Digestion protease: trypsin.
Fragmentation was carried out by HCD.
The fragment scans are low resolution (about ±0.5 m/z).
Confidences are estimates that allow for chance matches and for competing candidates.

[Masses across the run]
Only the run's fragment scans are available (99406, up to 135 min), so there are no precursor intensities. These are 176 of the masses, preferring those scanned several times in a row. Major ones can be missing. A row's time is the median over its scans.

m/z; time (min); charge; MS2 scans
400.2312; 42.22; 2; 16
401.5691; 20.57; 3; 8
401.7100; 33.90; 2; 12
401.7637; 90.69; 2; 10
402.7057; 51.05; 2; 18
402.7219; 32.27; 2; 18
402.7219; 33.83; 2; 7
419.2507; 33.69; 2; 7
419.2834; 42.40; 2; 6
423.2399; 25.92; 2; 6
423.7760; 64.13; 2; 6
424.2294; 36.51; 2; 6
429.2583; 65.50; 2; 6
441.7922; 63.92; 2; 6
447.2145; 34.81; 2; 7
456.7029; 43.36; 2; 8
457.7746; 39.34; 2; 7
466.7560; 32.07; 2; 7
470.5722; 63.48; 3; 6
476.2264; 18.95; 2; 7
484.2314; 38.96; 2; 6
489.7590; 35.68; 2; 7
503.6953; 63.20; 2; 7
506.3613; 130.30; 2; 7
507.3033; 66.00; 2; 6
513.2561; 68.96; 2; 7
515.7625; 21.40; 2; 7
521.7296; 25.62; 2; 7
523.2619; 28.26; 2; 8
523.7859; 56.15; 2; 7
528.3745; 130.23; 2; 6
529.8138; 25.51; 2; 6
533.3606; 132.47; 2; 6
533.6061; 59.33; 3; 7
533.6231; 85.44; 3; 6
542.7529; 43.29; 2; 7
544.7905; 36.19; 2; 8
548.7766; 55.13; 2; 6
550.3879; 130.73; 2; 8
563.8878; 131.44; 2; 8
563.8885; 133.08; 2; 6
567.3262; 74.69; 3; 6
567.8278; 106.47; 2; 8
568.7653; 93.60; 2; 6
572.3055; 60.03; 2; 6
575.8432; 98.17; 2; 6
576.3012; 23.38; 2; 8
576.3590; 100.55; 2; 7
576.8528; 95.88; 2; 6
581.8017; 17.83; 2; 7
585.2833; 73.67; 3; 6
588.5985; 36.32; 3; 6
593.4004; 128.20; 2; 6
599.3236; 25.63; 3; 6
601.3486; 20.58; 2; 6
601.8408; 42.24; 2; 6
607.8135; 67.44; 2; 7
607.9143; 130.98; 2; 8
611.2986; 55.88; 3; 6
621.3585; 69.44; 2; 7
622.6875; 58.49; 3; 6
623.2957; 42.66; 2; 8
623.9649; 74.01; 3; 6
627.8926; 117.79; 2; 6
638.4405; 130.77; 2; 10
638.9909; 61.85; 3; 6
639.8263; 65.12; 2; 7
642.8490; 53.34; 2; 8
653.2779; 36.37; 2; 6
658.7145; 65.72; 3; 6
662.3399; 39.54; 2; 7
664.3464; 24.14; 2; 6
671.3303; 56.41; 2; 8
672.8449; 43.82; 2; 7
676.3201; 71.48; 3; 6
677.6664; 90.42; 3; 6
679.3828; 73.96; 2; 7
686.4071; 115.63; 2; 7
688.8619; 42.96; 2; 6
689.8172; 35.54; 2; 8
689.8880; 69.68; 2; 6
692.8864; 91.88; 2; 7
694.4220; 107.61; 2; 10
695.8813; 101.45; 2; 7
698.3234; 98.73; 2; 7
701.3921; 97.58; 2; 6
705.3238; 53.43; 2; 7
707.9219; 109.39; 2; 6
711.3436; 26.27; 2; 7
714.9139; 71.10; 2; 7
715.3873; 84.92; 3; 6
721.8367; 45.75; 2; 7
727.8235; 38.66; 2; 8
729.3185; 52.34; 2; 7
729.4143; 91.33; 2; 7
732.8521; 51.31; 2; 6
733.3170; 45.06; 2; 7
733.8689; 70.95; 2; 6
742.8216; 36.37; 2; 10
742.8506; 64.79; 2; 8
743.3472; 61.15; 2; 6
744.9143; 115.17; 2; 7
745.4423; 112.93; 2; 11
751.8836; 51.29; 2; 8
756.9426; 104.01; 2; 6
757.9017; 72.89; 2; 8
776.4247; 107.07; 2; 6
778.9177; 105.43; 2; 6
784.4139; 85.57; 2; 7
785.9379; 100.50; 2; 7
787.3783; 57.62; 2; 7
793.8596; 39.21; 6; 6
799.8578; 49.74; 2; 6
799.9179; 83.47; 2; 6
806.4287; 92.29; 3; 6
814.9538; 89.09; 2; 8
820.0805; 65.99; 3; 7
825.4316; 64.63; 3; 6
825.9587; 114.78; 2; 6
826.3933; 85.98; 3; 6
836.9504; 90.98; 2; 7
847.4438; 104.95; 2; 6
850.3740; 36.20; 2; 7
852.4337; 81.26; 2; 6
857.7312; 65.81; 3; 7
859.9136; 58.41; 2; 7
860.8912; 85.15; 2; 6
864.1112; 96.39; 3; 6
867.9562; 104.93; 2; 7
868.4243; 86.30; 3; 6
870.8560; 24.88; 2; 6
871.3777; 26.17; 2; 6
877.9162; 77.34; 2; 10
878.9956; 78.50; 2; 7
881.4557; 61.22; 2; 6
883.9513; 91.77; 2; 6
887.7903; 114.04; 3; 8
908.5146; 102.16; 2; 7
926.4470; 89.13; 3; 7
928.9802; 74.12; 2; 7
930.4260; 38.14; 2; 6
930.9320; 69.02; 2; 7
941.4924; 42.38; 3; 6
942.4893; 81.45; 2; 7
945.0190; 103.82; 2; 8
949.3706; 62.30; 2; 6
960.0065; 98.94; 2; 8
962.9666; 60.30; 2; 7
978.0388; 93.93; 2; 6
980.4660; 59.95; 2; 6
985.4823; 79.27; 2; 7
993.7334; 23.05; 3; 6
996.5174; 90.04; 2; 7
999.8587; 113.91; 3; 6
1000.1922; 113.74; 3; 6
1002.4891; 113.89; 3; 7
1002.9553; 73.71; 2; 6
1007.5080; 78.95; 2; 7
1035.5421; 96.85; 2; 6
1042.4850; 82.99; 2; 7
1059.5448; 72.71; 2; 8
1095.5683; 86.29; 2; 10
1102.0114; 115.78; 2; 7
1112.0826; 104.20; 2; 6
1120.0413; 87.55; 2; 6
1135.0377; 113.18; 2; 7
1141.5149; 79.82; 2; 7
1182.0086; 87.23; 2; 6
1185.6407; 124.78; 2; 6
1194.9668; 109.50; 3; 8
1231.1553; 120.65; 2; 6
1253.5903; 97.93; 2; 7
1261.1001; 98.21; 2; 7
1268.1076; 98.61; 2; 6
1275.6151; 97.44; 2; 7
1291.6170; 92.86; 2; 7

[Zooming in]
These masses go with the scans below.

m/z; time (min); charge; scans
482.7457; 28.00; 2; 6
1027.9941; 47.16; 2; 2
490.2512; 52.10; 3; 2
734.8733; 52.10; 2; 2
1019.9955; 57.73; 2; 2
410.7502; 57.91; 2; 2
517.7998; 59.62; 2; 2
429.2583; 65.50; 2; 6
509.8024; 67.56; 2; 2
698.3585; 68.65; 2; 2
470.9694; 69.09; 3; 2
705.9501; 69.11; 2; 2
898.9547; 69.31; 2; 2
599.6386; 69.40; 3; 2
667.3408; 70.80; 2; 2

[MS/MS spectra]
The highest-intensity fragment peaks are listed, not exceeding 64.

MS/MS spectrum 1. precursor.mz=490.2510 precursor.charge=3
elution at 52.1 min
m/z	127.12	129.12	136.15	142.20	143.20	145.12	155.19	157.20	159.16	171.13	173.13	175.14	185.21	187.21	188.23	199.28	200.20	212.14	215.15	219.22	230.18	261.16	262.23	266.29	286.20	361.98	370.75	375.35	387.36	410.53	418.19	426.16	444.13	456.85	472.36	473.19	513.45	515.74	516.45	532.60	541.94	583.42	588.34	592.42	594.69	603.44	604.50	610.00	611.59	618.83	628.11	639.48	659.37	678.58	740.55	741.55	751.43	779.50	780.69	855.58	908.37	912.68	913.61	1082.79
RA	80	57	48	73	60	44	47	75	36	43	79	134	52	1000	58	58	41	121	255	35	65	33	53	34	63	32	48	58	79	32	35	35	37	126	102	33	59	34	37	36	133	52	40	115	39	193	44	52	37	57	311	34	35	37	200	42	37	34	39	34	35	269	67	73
Ranked matches:
1. DVATGLGDHSELVR [confident]
Annotation:
y1	175.14
y4	516.45
y5	603.44
y6	740.55
y7	855.58
y8	912.68
y8 2+	456.85
y9 2+	513.45
y11 2+	592.42
y12 2+	628.11
b2	215.15
y1-H2O	157.20
a2	187.21
y10 2+ or b11 2+	541.94
y5 isotope	604.50
y6 isotope	741.55
y8 isotope	913.61

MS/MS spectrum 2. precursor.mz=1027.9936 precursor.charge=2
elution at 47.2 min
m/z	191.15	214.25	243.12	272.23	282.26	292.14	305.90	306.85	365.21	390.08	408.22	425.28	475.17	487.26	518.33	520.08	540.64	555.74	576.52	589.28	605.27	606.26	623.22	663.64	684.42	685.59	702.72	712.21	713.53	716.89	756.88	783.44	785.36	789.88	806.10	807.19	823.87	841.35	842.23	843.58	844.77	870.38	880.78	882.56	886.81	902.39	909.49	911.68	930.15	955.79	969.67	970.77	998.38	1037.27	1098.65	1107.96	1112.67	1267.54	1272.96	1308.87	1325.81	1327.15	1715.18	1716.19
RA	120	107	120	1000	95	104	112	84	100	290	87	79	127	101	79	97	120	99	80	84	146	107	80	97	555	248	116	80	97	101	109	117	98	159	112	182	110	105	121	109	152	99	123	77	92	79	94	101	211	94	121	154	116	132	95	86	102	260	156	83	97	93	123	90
Ranked matches:
1. LVQNM(ox)QVQEGEVPAEDPR [probable]
Annotation:
y2	272.23
y6	684.42
y7	783.44
y9	969.67
y10	1098.65
y12	1325.81
y12 2+	663.64
b6-H2O	712.21
b6-NH3	713.53
y6 isotope	685.59

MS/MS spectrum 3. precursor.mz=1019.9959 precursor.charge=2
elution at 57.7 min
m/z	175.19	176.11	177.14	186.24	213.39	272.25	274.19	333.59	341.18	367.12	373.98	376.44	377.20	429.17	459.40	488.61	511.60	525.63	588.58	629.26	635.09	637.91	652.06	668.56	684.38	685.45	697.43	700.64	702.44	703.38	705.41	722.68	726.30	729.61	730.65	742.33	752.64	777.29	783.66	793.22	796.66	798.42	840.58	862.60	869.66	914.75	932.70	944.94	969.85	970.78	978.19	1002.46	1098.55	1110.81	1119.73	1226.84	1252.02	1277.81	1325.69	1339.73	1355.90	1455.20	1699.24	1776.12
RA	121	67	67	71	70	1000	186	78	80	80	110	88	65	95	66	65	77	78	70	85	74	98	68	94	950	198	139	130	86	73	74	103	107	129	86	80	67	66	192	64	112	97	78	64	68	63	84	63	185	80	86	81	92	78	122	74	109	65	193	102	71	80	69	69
Relative to scan 2, the neutral mass is about 16.00 Da lighter. Shared peaks include that scan's y2, y6, y7, y10 and y12.
Ranked matches:
1. LVQNMQVQEGEVPAEDPR [confident]
Annotation:
y1	175.19
y2	272.25
y6	684.38
y7	783.66
y10	1098.55
y12	1325.69
y14 2+	793.22
b2	213.39
b3	341.18
b12	1355.90
b6-NH3	697.43
y6 isotope	685.45

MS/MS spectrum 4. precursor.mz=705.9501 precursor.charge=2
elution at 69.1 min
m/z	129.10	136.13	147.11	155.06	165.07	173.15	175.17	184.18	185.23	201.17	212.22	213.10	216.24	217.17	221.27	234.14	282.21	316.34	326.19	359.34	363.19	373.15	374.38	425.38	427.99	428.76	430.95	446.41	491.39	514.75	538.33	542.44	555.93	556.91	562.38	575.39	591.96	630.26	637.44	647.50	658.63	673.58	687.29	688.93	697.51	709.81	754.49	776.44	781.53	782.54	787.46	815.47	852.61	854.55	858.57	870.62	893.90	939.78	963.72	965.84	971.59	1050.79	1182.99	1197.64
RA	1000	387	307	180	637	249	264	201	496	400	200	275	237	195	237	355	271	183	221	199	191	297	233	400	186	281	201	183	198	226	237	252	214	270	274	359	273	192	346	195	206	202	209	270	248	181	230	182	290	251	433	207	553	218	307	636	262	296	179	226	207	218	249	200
Ranked matches:
1. IVSLKPDLVIVSK [confident]
Annotation:
y1	147.11
y2	234.14
y4	446.41
y6	658.63
y8	870.62
b2	213.10
y1-H2O	129.10
b3-H2O	282.21
a2	185.23

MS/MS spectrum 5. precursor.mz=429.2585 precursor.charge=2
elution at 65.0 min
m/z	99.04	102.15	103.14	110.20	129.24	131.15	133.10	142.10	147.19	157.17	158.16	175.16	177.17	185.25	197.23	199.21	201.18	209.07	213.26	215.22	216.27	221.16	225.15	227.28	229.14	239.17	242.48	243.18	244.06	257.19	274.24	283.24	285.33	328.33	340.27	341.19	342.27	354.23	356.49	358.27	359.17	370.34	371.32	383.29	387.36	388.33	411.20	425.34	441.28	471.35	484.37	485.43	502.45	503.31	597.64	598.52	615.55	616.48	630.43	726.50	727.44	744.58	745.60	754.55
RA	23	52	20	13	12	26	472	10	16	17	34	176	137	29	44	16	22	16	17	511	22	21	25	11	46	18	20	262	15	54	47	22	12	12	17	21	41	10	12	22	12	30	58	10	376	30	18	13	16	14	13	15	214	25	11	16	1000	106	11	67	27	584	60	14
Ranked matches:
1. IELDLVR [confident]
Annotation:
y1	175.16
y2	274.24
y3	387.36
y4	502.45
y5	615.55
y6	744.58
b2	243.18
y1-NH3	158.16
y2-NH3	257.19
y3-NH3	370.34
y6-H2O	726.50
b2-H2O	225.15
a2	215.22
y3 isotope	388.33
y4 isotope	503.31
y5 isotope	616.48
y6 isotope	745.60

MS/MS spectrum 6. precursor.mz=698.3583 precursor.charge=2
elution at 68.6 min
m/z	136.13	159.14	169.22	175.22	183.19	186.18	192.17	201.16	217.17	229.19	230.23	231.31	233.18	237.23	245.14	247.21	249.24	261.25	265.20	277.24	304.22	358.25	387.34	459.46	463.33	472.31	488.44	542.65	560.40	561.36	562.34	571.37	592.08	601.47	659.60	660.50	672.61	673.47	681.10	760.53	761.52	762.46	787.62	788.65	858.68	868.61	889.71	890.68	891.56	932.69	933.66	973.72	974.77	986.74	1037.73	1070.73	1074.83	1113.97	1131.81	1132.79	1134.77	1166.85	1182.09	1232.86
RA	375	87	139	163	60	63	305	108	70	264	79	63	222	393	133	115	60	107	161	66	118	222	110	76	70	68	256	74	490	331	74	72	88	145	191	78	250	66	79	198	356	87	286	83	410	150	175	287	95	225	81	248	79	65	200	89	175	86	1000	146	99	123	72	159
Ranked matches:
1. YTGTDADALTLVR [confident]
Annotation:
y1	175.22
y3	387.34
y4	488.44
y5	601.47
y6	672.61
y7	787.62
y8	858.68
y9	973.72
y10	1074.83
y11	1131.81
y12	1232.86
b2	265.20
b2-H2O	247.21
b3-H2O	304.22
a2	237.23
y6 isotope	673.47
y7 isotope	788.65
y9 isotope	974.77
y11 isotope	1132.79

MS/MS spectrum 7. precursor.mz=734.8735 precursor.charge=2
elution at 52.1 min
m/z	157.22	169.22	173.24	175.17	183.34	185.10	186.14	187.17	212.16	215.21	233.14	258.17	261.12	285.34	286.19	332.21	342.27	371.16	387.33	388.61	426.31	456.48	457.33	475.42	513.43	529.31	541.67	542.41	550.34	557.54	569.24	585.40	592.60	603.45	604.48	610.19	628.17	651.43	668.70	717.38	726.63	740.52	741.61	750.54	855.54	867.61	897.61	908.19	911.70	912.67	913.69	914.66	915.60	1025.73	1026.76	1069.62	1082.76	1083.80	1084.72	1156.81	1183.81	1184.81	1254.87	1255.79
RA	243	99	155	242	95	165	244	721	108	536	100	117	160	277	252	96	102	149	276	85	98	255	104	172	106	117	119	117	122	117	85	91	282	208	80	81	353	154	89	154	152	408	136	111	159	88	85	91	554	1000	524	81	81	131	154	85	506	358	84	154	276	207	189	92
The same neutral mass as scan 1, in a different charge state and at about the same time. Recurring here: that scan's y1, y5, y6, y7, y8, y9 2+, y11 2+ and y12 2+.
Ranked matches:
1. DVATGLGDHSELVR [confident]
Annotation:
y1	175.17
y5	603.45
y6	740.52
y7	855.54
y8	912.67
y9	1025.73
y9 2+	513.43
y10	1082.76
y11	1183.81
y11 2+	592.60
y12	1254.87
y12 2+	628.17
b2	215.21
b6	557.54
y1-H2O	157.22
y5-H2O	585.40
b5-H2O	426.31
a2	187.17
a3	258.17
a6	529.31
b4 or y3	387.33
y5 isotope	604.48
y6 isotope	741.61
y8 isotope	913.69
y10 isotope	1083.80
y11 isotope	1184.81
y12 isotope	1255.79

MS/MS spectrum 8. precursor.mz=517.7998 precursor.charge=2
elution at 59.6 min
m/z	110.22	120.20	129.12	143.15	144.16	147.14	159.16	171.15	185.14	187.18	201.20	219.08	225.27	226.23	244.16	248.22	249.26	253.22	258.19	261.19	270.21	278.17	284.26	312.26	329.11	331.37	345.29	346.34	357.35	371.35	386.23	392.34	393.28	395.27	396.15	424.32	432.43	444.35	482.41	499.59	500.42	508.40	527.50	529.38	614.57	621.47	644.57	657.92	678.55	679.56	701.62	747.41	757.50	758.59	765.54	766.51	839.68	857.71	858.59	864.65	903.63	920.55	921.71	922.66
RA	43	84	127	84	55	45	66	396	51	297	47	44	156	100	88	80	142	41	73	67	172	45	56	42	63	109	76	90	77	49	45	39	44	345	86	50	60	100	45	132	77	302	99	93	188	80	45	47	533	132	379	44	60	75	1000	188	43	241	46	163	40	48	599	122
Ranked matches:
1. IGVSGLIM(ox)TK [confident]
Annotation:
y1	147.14
y2	248.22
y3	395.27
y4	508.40
y5	621.47
y6	678.55
y7	765.54
y8	864.65
y9	921.71
b2	171.15
b3	270.21
b4	357.35
b6	527.50
y1-H2O	129.12
y9-H2O	903.63
a2	143.15
y3 isotope	396.15
y6 isotope	679.56
y7 isotope	766.51
y9 isotope	922.66

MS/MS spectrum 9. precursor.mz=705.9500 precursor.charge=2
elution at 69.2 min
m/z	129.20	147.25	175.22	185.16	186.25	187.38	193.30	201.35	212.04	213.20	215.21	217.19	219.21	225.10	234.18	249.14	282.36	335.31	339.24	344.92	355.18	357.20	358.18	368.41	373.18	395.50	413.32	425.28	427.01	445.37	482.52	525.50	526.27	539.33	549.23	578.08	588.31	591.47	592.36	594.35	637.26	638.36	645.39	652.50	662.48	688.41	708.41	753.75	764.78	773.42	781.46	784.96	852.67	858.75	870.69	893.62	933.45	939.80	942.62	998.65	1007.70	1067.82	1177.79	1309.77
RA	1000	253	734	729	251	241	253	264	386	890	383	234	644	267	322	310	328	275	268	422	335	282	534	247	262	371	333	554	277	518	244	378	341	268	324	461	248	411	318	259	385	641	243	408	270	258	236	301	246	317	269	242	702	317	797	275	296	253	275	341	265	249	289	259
Same precursor as scan 4 and at about the same time. Shared peaks include that scan's b2, y1, y2 and y8.
Ranked matches:
1. IVSLKPDLVIVSK [confident]
Annotation:
y1	147.25
y2	234.18
y7	773.42
y8	870.69
y9	998.65
b2	213.20
b4	413.32
b6	638.36
b11	1177.79
y1-H2O	129.20
y2-NH3	217.19
y8-H2O 2+	427.01
a2	185.16

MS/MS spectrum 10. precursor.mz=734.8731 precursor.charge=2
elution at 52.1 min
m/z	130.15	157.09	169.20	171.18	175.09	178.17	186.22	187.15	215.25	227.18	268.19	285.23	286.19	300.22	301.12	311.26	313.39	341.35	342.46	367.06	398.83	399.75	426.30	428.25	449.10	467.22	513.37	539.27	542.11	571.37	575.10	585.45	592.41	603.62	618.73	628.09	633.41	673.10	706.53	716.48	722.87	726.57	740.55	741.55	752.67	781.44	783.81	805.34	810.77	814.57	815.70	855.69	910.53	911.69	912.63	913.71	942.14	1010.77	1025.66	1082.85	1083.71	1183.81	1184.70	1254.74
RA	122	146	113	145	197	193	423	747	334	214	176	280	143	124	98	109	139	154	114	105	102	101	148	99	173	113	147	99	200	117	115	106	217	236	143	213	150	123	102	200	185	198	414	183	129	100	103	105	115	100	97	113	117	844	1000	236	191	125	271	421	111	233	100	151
Same neutral mass as scan 1, at another charge and at about the same time. Recurring here: scan 1's b2, y5, y6, y7, y8 and y12 2+.
Ranked matches:
1. DVATGLGDHSELVR [confident]
Annotation:
y5	603.62
y6	740.55
y7	855.69
y8	912.63
y9	1025.66
y10	1082.85
y11	1183.81
y12	1254.74
y12 2+	628.09
b2	215.25
y5-H2O	585.45
b3-H2O	268.19
b5-H2O	426.30
a2	187.15
y10 2+ or b11 2+	542.11
y6 isotope	741.55
y8 isotope	913.71
y10 isotope	1083.71
y11 isotope	1184.70

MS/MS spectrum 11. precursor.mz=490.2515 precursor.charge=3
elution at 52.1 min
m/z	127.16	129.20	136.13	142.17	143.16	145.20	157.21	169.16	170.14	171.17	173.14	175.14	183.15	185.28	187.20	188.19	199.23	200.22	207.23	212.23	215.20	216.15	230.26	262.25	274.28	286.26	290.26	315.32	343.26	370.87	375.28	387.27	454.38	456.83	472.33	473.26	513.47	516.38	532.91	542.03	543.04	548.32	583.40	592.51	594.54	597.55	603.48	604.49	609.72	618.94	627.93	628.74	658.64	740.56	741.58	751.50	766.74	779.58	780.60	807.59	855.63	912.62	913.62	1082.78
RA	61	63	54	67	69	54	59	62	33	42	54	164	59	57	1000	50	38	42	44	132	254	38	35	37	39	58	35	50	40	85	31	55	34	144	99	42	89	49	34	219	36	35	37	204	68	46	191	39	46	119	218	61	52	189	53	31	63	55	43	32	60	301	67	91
Same neutral mass as scan 7, at another charge and at about the same time. Recurring here: that scan's y5, y6, y7, y8, y9 2+, y10, y11 2+ and y12 2+.
Ranked matches:
1. DVATGLGDHSELVR [confident]
Annotation:
y1	175.14
y2	274.28
y4	516.38
y5	603.48
y6	740.56
y6 2+	370.87
y7	855.63
y8	912.62
y8 2+	456.83
y9 2+	513.47
y10	1082.78
y11 2+	592.51
y12 2+	627.93
b2	215.20
b3	286.26
y1-H2O	157.21
y12-H2O 2+	618.94
a2	187.20
y10 2+ or b11 2+	542.03
y5 isotope	604.49
y6 isotope	741.58
y8 isotope	913.62

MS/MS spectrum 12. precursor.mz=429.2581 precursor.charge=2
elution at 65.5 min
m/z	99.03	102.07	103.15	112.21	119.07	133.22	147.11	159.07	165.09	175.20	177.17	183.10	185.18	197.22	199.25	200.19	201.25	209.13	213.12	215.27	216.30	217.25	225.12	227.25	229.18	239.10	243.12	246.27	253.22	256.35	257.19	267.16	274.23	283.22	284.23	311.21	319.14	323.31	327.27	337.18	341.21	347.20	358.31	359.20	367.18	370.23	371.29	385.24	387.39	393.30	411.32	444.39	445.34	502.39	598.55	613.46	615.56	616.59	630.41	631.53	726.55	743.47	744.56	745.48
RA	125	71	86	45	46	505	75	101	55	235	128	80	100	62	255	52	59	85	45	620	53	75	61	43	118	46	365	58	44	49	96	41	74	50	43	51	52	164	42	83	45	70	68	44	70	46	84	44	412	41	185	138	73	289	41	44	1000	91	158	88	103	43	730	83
The same precursor as scan 5. Recurring here: scan 5's b2, y1, y2, y3, y4, y5 and y6.
Ranked matches:
1. IELDLVR [confident]
Annotation:
y1	175.20
y2	274.23
y3	387.39
y4	502.39
y5	615.56
y6	744.56
b2	243.12
y2-H2O	256.35
y2-NH3	257.19
y6-H2O	726.55
b2-H2O	225.12
a2	215.27
y5 isotope	616.59
y6 isotope	745.48

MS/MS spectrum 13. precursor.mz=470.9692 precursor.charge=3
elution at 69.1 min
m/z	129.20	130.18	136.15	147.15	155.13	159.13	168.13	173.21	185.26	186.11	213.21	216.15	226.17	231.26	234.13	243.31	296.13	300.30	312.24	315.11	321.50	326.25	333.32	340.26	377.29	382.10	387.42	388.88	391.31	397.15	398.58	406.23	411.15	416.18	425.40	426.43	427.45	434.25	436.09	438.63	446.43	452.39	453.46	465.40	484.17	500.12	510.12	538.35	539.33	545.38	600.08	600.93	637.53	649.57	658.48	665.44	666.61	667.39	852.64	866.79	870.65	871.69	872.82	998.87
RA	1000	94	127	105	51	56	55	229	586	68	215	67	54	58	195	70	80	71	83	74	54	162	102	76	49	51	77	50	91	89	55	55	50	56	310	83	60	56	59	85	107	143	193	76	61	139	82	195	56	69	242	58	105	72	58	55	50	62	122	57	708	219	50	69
The same neutral mass as scan 4, at another charge and at about the same time. Recurring here: scan 4's b2, y1, y2, y4, y6 and y8.
Ranked matches:
1. IVSLKPDLVIVSK [confident]
Annotation:
y1	147.15
y2	234.13
y3	333.32
y4	446.43
y5	545.38
y6	658.48
y7 2+	387.42
y8	870.65
y9 2+	500.12
y11 2+	600.08
y12 2+	649.57
b2	213.21
b3	300.30
b7 2+	377.29
y1-H2O	129.20
y2-H2O	216.15
a2	185.26
y8 isotope	871.69

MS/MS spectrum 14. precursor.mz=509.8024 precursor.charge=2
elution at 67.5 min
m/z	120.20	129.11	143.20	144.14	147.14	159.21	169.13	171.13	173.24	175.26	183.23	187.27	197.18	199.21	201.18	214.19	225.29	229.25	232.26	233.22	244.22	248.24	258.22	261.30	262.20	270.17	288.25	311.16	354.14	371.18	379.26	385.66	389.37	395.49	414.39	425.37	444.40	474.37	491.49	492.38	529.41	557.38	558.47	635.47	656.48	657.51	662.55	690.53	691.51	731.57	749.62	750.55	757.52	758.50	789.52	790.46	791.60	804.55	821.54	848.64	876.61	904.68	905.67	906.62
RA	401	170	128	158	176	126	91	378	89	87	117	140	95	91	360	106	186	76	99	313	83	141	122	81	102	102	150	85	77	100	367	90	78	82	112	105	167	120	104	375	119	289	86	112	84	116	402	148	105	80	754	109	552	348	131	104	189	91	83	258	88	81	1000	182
Compared with scan 8, the neutral mass is about 15.99 Da lighter. Shared peaks include scan 8's b2, b3, y1 and y2. Moved by the same mass: scan 8's y3 to 379.26, y4 to 492.38, y6 to 662.55, y7 to 749.62, y8 to 848.64.
Ranked matches:
1. IGVSGLIMTK [confident]
Annotation:
y1	147.14
y2	248.24
y3	379.26
y4	492.38
y6	662.55
y7	749.62
y8	848.64
y9	905.67
b2	171.13
b3	270.17
b5	414.39
y1-H2O	129.11
y4-H2O	474.37
a2	143.20
y7 isotope	750.55
y9 isotope	906.62

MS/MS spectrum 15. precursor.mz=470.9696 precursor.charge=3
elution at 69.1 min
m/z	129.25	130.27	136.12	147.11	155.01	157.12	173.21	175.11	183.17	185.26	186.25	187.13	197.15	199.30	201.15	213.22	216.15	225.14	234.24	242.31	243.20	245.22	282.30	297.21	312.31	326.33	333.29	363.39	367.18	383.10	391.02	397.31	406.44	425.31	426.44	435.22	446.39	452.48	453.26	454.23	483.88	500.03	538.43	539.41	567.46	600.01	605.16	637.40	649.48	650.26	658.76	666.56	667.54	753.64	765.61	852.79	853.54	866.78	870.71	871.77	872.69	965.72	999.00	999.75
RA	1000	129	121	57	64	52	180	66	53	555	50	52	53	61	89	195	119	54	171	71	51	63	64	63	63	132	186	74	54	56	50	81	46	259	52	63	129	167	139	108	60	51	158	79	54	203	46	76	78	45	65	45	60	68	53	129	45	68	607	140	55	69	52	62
The same precursor as scan 13 and at about the same time. Recurring here: scan 13's y1, y2, y3, y4, y8, y9 2+, y11 2+ and y12 2+.
Ranked matches:
1. IVSLKPDLVIVSK [confident]
Annotation:
y1	147.11
y2	234.24
y3	333.29
y4	446.39
y8	870.71
y9 2+	500.03
y11 2+	600.01
y12 2+	649.48
b2	213.22
b7	753.64
b9	965.72
y1-H2O	129.25
y2-H2O	216.15
b3-H2O	282.30
a2	185.26
y8 isotope	871.77

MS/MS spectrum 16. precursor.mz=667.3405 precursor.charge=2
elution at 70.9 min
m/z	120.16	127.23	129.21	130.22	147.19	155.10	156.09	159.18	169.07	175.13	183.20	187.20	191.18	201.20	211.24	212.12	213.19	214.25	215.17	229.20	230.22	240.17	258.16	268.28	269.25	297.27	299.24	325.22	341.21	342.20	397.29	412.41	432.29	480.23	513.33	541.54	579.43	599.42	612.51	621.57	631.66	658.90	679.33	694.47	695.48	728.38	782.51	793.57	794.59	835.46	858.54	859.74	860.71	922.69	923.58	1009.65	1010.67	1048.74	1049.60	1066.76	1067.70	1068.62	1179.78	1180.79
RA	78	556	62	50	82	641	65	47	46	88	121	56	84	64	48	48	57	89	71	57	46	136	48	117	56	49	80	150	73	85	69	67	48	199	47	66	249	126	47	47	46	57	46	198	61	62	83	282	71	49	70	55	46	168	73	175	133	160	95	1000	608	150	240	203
Ranked matches:
1. GPIGSEVDVTFGR [confident]
Annotation:
y1	175.13
y4	480.23
y5	579.43
y6	694.47
y7	793.57
y7 2+	397.29
y8	922.69
y9	1009.65
y10	1066.76
y11	1179.78
b2	155.10
b3	268.28
b4	325.22
b5	412.41
b6	541.54
y2-H2O	214.25
y10-H2O	1048.74
a2	127.23
a3	240.17
a4	297.27
a6	513.33
a7	612.51
F immonium	120.16
y6 isotope	695.48
y7 isotope	794.59
y8 isotope	923.58
y9 isotope	1010.67
y10-H2O isotope	1049.60
y10 isotope	1067.70
y11 isotope	1180.79

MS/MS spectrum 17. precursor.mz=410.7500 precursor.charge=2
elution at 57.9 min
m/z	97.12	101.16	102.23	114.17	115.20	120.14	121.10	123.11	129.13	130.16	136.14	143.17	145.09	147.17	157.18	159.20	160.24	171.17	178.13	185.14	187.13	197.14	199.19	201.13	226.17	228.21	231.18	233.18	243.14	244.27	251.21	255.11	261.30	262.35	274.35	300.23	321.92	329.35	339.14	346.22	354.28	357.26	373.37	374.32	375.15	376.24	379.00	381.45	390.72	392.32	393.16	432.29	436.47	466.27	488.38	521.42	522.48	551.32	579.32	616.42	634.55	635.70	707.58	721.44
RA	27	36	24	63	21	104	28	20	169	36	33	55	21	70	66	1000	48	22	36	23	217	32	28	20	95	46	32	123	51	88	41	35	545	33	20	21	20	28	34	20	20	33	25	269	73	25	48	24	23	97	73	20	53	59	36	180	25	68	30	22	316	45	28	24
Ranked matches:
1. SVLFLNK [confident]
Annotation:
y1	147.17
y2	261.30
y3	374.32
y4	521.42
y5	634.55
b2	187.13
b3	300.23
y1-H2O	129.13
y2-NH3	244.27
y3-NH3	357.26
a2	159.20
F immonium	120.14
y3 isotope	375.15
y4 isotope	522.48
y5 isotope	635.70

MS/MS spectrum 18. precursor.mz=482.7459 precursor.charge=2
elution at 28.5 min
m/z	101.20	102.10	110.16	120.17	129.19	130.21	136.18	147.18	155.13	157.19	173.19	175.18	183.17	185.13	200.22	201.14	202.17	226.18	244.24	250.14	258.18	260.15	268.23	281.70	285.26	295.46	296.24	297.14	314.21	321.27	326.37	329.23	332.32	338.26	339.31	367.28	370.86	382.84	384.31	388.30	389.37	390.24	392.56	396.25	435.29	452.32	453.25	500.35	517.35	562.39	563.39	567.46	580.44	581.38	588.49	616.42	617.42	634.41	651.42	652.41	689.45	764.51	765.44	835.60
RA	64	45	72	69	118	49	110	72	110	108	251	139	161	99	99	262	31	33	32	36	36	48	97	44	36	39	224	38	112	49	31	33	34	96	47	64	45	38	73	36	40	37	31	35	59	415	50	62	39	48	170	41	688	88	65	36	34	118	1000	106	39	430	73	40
Ranked matches:
1. EALAQNYR [confident]
Annotation:
y1	175.18
y2	338.26
y3	452.32
y4	580.44
y5	651.42
y6	764.51
y7	835.60
b2	201.14
b3	314.21
y1-H2O	157.19
y2-NH3	321.27
y3-NH3	435.29
y4-H2O	562.39
y4-NH3	563.39
y5-NH3	634.41
b2-H2O	183.17
b3-H2O	296.24
b4-H2O	367.28
a2	173.19
Y immonium	136.18
y3 isotope	453.25
y4 isotope	581.38
y5 isotope	652.41
y6 isotope	765.44

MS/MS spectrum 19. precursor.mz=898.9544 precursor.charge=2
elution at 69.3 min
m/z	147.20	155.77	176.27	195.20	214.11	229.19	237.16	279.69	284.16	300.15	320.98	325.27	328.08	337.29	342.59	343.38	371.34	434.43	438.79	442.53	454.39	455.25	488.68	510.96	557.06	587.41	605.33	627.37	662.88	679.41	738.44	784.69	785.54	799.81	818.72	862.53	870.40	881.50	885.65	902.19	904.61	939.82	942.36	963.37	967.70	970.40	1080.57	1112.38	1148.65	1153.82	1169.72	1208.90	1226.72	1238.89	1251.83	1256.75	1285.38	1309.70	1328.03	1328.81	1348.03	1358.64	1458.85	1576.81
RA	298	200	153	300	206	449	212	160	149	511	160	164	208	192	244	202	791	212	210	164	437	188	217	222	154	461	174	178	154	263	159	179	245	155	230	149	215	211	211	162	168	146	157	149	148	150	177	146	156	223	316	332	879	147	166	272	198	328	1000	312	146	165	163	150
Ranked matches:
1. DIAAVTGGEVVSEDLGHK [confident]
Annotation:
y1	147.20
y2	284.16
y4	454.39
y7	785.54
y10 2+	557.06
y11	1169.72
y12	1226.72
b2	229.19
b3	300.15
b4	371.34

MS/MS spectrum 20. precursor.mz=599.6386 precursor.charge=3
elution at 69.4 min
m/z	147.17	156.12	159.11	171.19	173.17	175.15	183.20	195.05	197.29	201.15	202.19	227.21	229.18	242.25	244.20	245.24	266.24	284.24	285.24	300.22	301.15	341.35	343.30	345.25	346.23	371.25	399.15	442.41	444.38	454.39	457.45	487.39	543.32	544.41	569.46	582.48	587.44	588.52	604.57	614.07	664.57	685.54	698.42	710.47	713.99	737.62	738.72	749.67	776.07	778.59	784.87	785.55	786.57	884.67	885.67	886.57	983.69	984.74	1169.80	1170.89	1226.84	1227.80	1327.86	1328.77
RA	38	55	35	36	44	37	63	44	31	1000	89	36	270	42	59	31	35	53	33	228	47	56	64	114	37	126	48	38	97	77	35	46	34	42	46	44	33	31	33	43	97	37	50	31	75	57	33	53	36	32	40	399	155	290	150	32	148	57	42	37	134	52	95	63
The same neutral mass as scan 19, in a different charge state and at about the same time. The peaks in common include scan 19's b3, b4, y1, y2, y4, y7, y11 and y12.
Ranked matches:
1. DIAAVTGGEVVSEDLGHK [confident]
Annotation:
y1	147.17
y2	284.24
y3	341.35
y4	454.39
y5	569.46
y6	698.42
y7	785.55
y8	884.67
y9	983.69
y11	1169.80
y12	1226.84
y12 2+	614.07
y13	1327.86
y13 2+	664.57
y14 2+	713.99
y15 2+	749.67
b2	229.18
b3	300.22
b4	371.25
b8	685.54
b10 2+	457.45
a2	201.15
y7 isotope	786.57
y8 isotope	885.67
y9 isotope	984.74
y11 isotope	1170.89
y12 isotope	1227.80
y13 isotope	1328.77

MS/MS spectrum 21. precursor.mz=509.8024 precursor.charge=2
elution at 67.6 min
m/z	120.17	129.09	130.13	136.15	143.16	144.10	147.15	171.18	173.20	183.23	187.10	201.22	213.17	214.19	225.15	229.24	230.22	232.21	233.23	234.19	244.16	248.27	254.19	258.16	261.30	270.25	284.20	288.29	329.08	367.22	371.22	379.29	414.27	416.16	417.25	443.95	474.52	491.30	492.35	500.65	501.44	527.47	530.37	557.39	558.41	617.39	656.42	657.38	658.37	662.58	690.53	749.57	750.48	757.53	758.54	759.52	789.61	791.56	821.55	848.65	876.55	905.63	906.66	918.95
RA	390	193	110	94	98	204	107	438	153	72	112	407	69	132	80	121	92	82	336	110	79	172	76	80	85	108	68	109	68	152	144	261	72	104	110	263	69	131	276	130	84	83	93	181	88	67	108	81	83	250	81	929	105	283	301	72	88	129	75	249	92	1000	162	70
The same precursor as scan 14 and at about the same time. The peaks in common include scan 14's y1, y2, y3, y4, y6, y7, y8 and y9.
Ranked matches:
1. IGVSGLIMTK [confident]
Annotation:
y1	147.15
y2	248.27
y3	379.29
y4	492.35
y6	662.58
y7	749.57
y8	848.65
y9	905.63
b2	171.18
b3	270.25
b5	414.27
b6	527.47
y4-H2O	474.52
a2	143.16
y7 isotope	750.48
y9 isotope	906.66

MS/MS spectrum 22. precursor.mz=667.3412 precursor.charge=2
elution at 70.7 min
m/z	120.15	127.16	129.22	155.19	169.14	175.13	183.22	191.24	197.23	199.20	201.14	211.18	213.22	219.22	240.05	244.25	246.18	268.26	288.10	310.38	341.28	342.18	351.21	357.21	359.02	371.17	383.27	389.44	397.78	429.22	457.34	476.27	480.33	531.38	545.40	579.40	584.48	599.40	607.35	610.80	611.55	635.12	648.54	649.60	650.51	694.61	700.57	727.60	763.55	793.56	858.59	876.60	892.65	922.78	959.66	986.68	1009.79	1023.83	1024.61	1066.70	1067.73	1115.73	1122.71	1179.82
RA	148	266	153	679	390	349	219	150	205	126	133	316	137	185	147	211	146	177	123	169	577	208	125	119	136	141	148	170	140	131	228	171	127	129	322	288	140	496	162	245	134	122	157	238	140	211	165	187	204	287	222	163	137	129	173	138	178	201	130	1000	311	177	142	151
Same precursor as scan 16 and at about the same time. Recurring here: scan 16's y4, y5, y6, y7, y8, y9, y10 and y11.
Ranked matches:
1. GPIGSEVDVTFGR [confident]
Annotation:
y1	175.13
y4	480.33
y5	579.40
y6	694.61
y7	793.56
y8	922.78
y9	1009.79
y10	1066.70
y11	1179.82
b2	155.19
b3	268.26
a2	127.16
F immonium	120.15
y10 isotope	1067.73

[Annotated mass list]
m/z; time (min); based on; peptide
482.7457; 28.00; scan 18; EALAQNYR
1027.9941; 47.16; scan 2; LVQNM(ox)QVQEGEVPAEDPR
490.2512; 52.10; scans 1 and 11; DVATGLGDHSELVR
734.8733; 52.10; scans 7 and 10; DVATGLGDHSELVR
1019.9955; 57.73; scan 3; LVQNMQVQEGEVPAEDPR
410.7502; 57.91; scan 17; SVLFLNK
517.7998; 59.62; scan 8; IGVSGLIM(ox)TK
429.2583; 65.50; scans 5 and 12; IELDLVR
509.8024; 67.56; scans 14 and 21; IGVSGLIMTK
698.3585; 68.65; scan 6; YTGTDADALTLVR
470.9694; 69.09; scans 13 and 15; IVSLKPDLVIVSK
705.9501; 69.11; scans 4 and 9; IVSLKPDLVIVSK
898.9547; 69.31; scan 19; DIAAVTGGEVVSEDLGHK
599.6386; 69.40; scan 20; DIAAVTGGEVVSEDLGHK
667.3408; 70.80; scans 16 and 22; GPIGSEVDVTFGR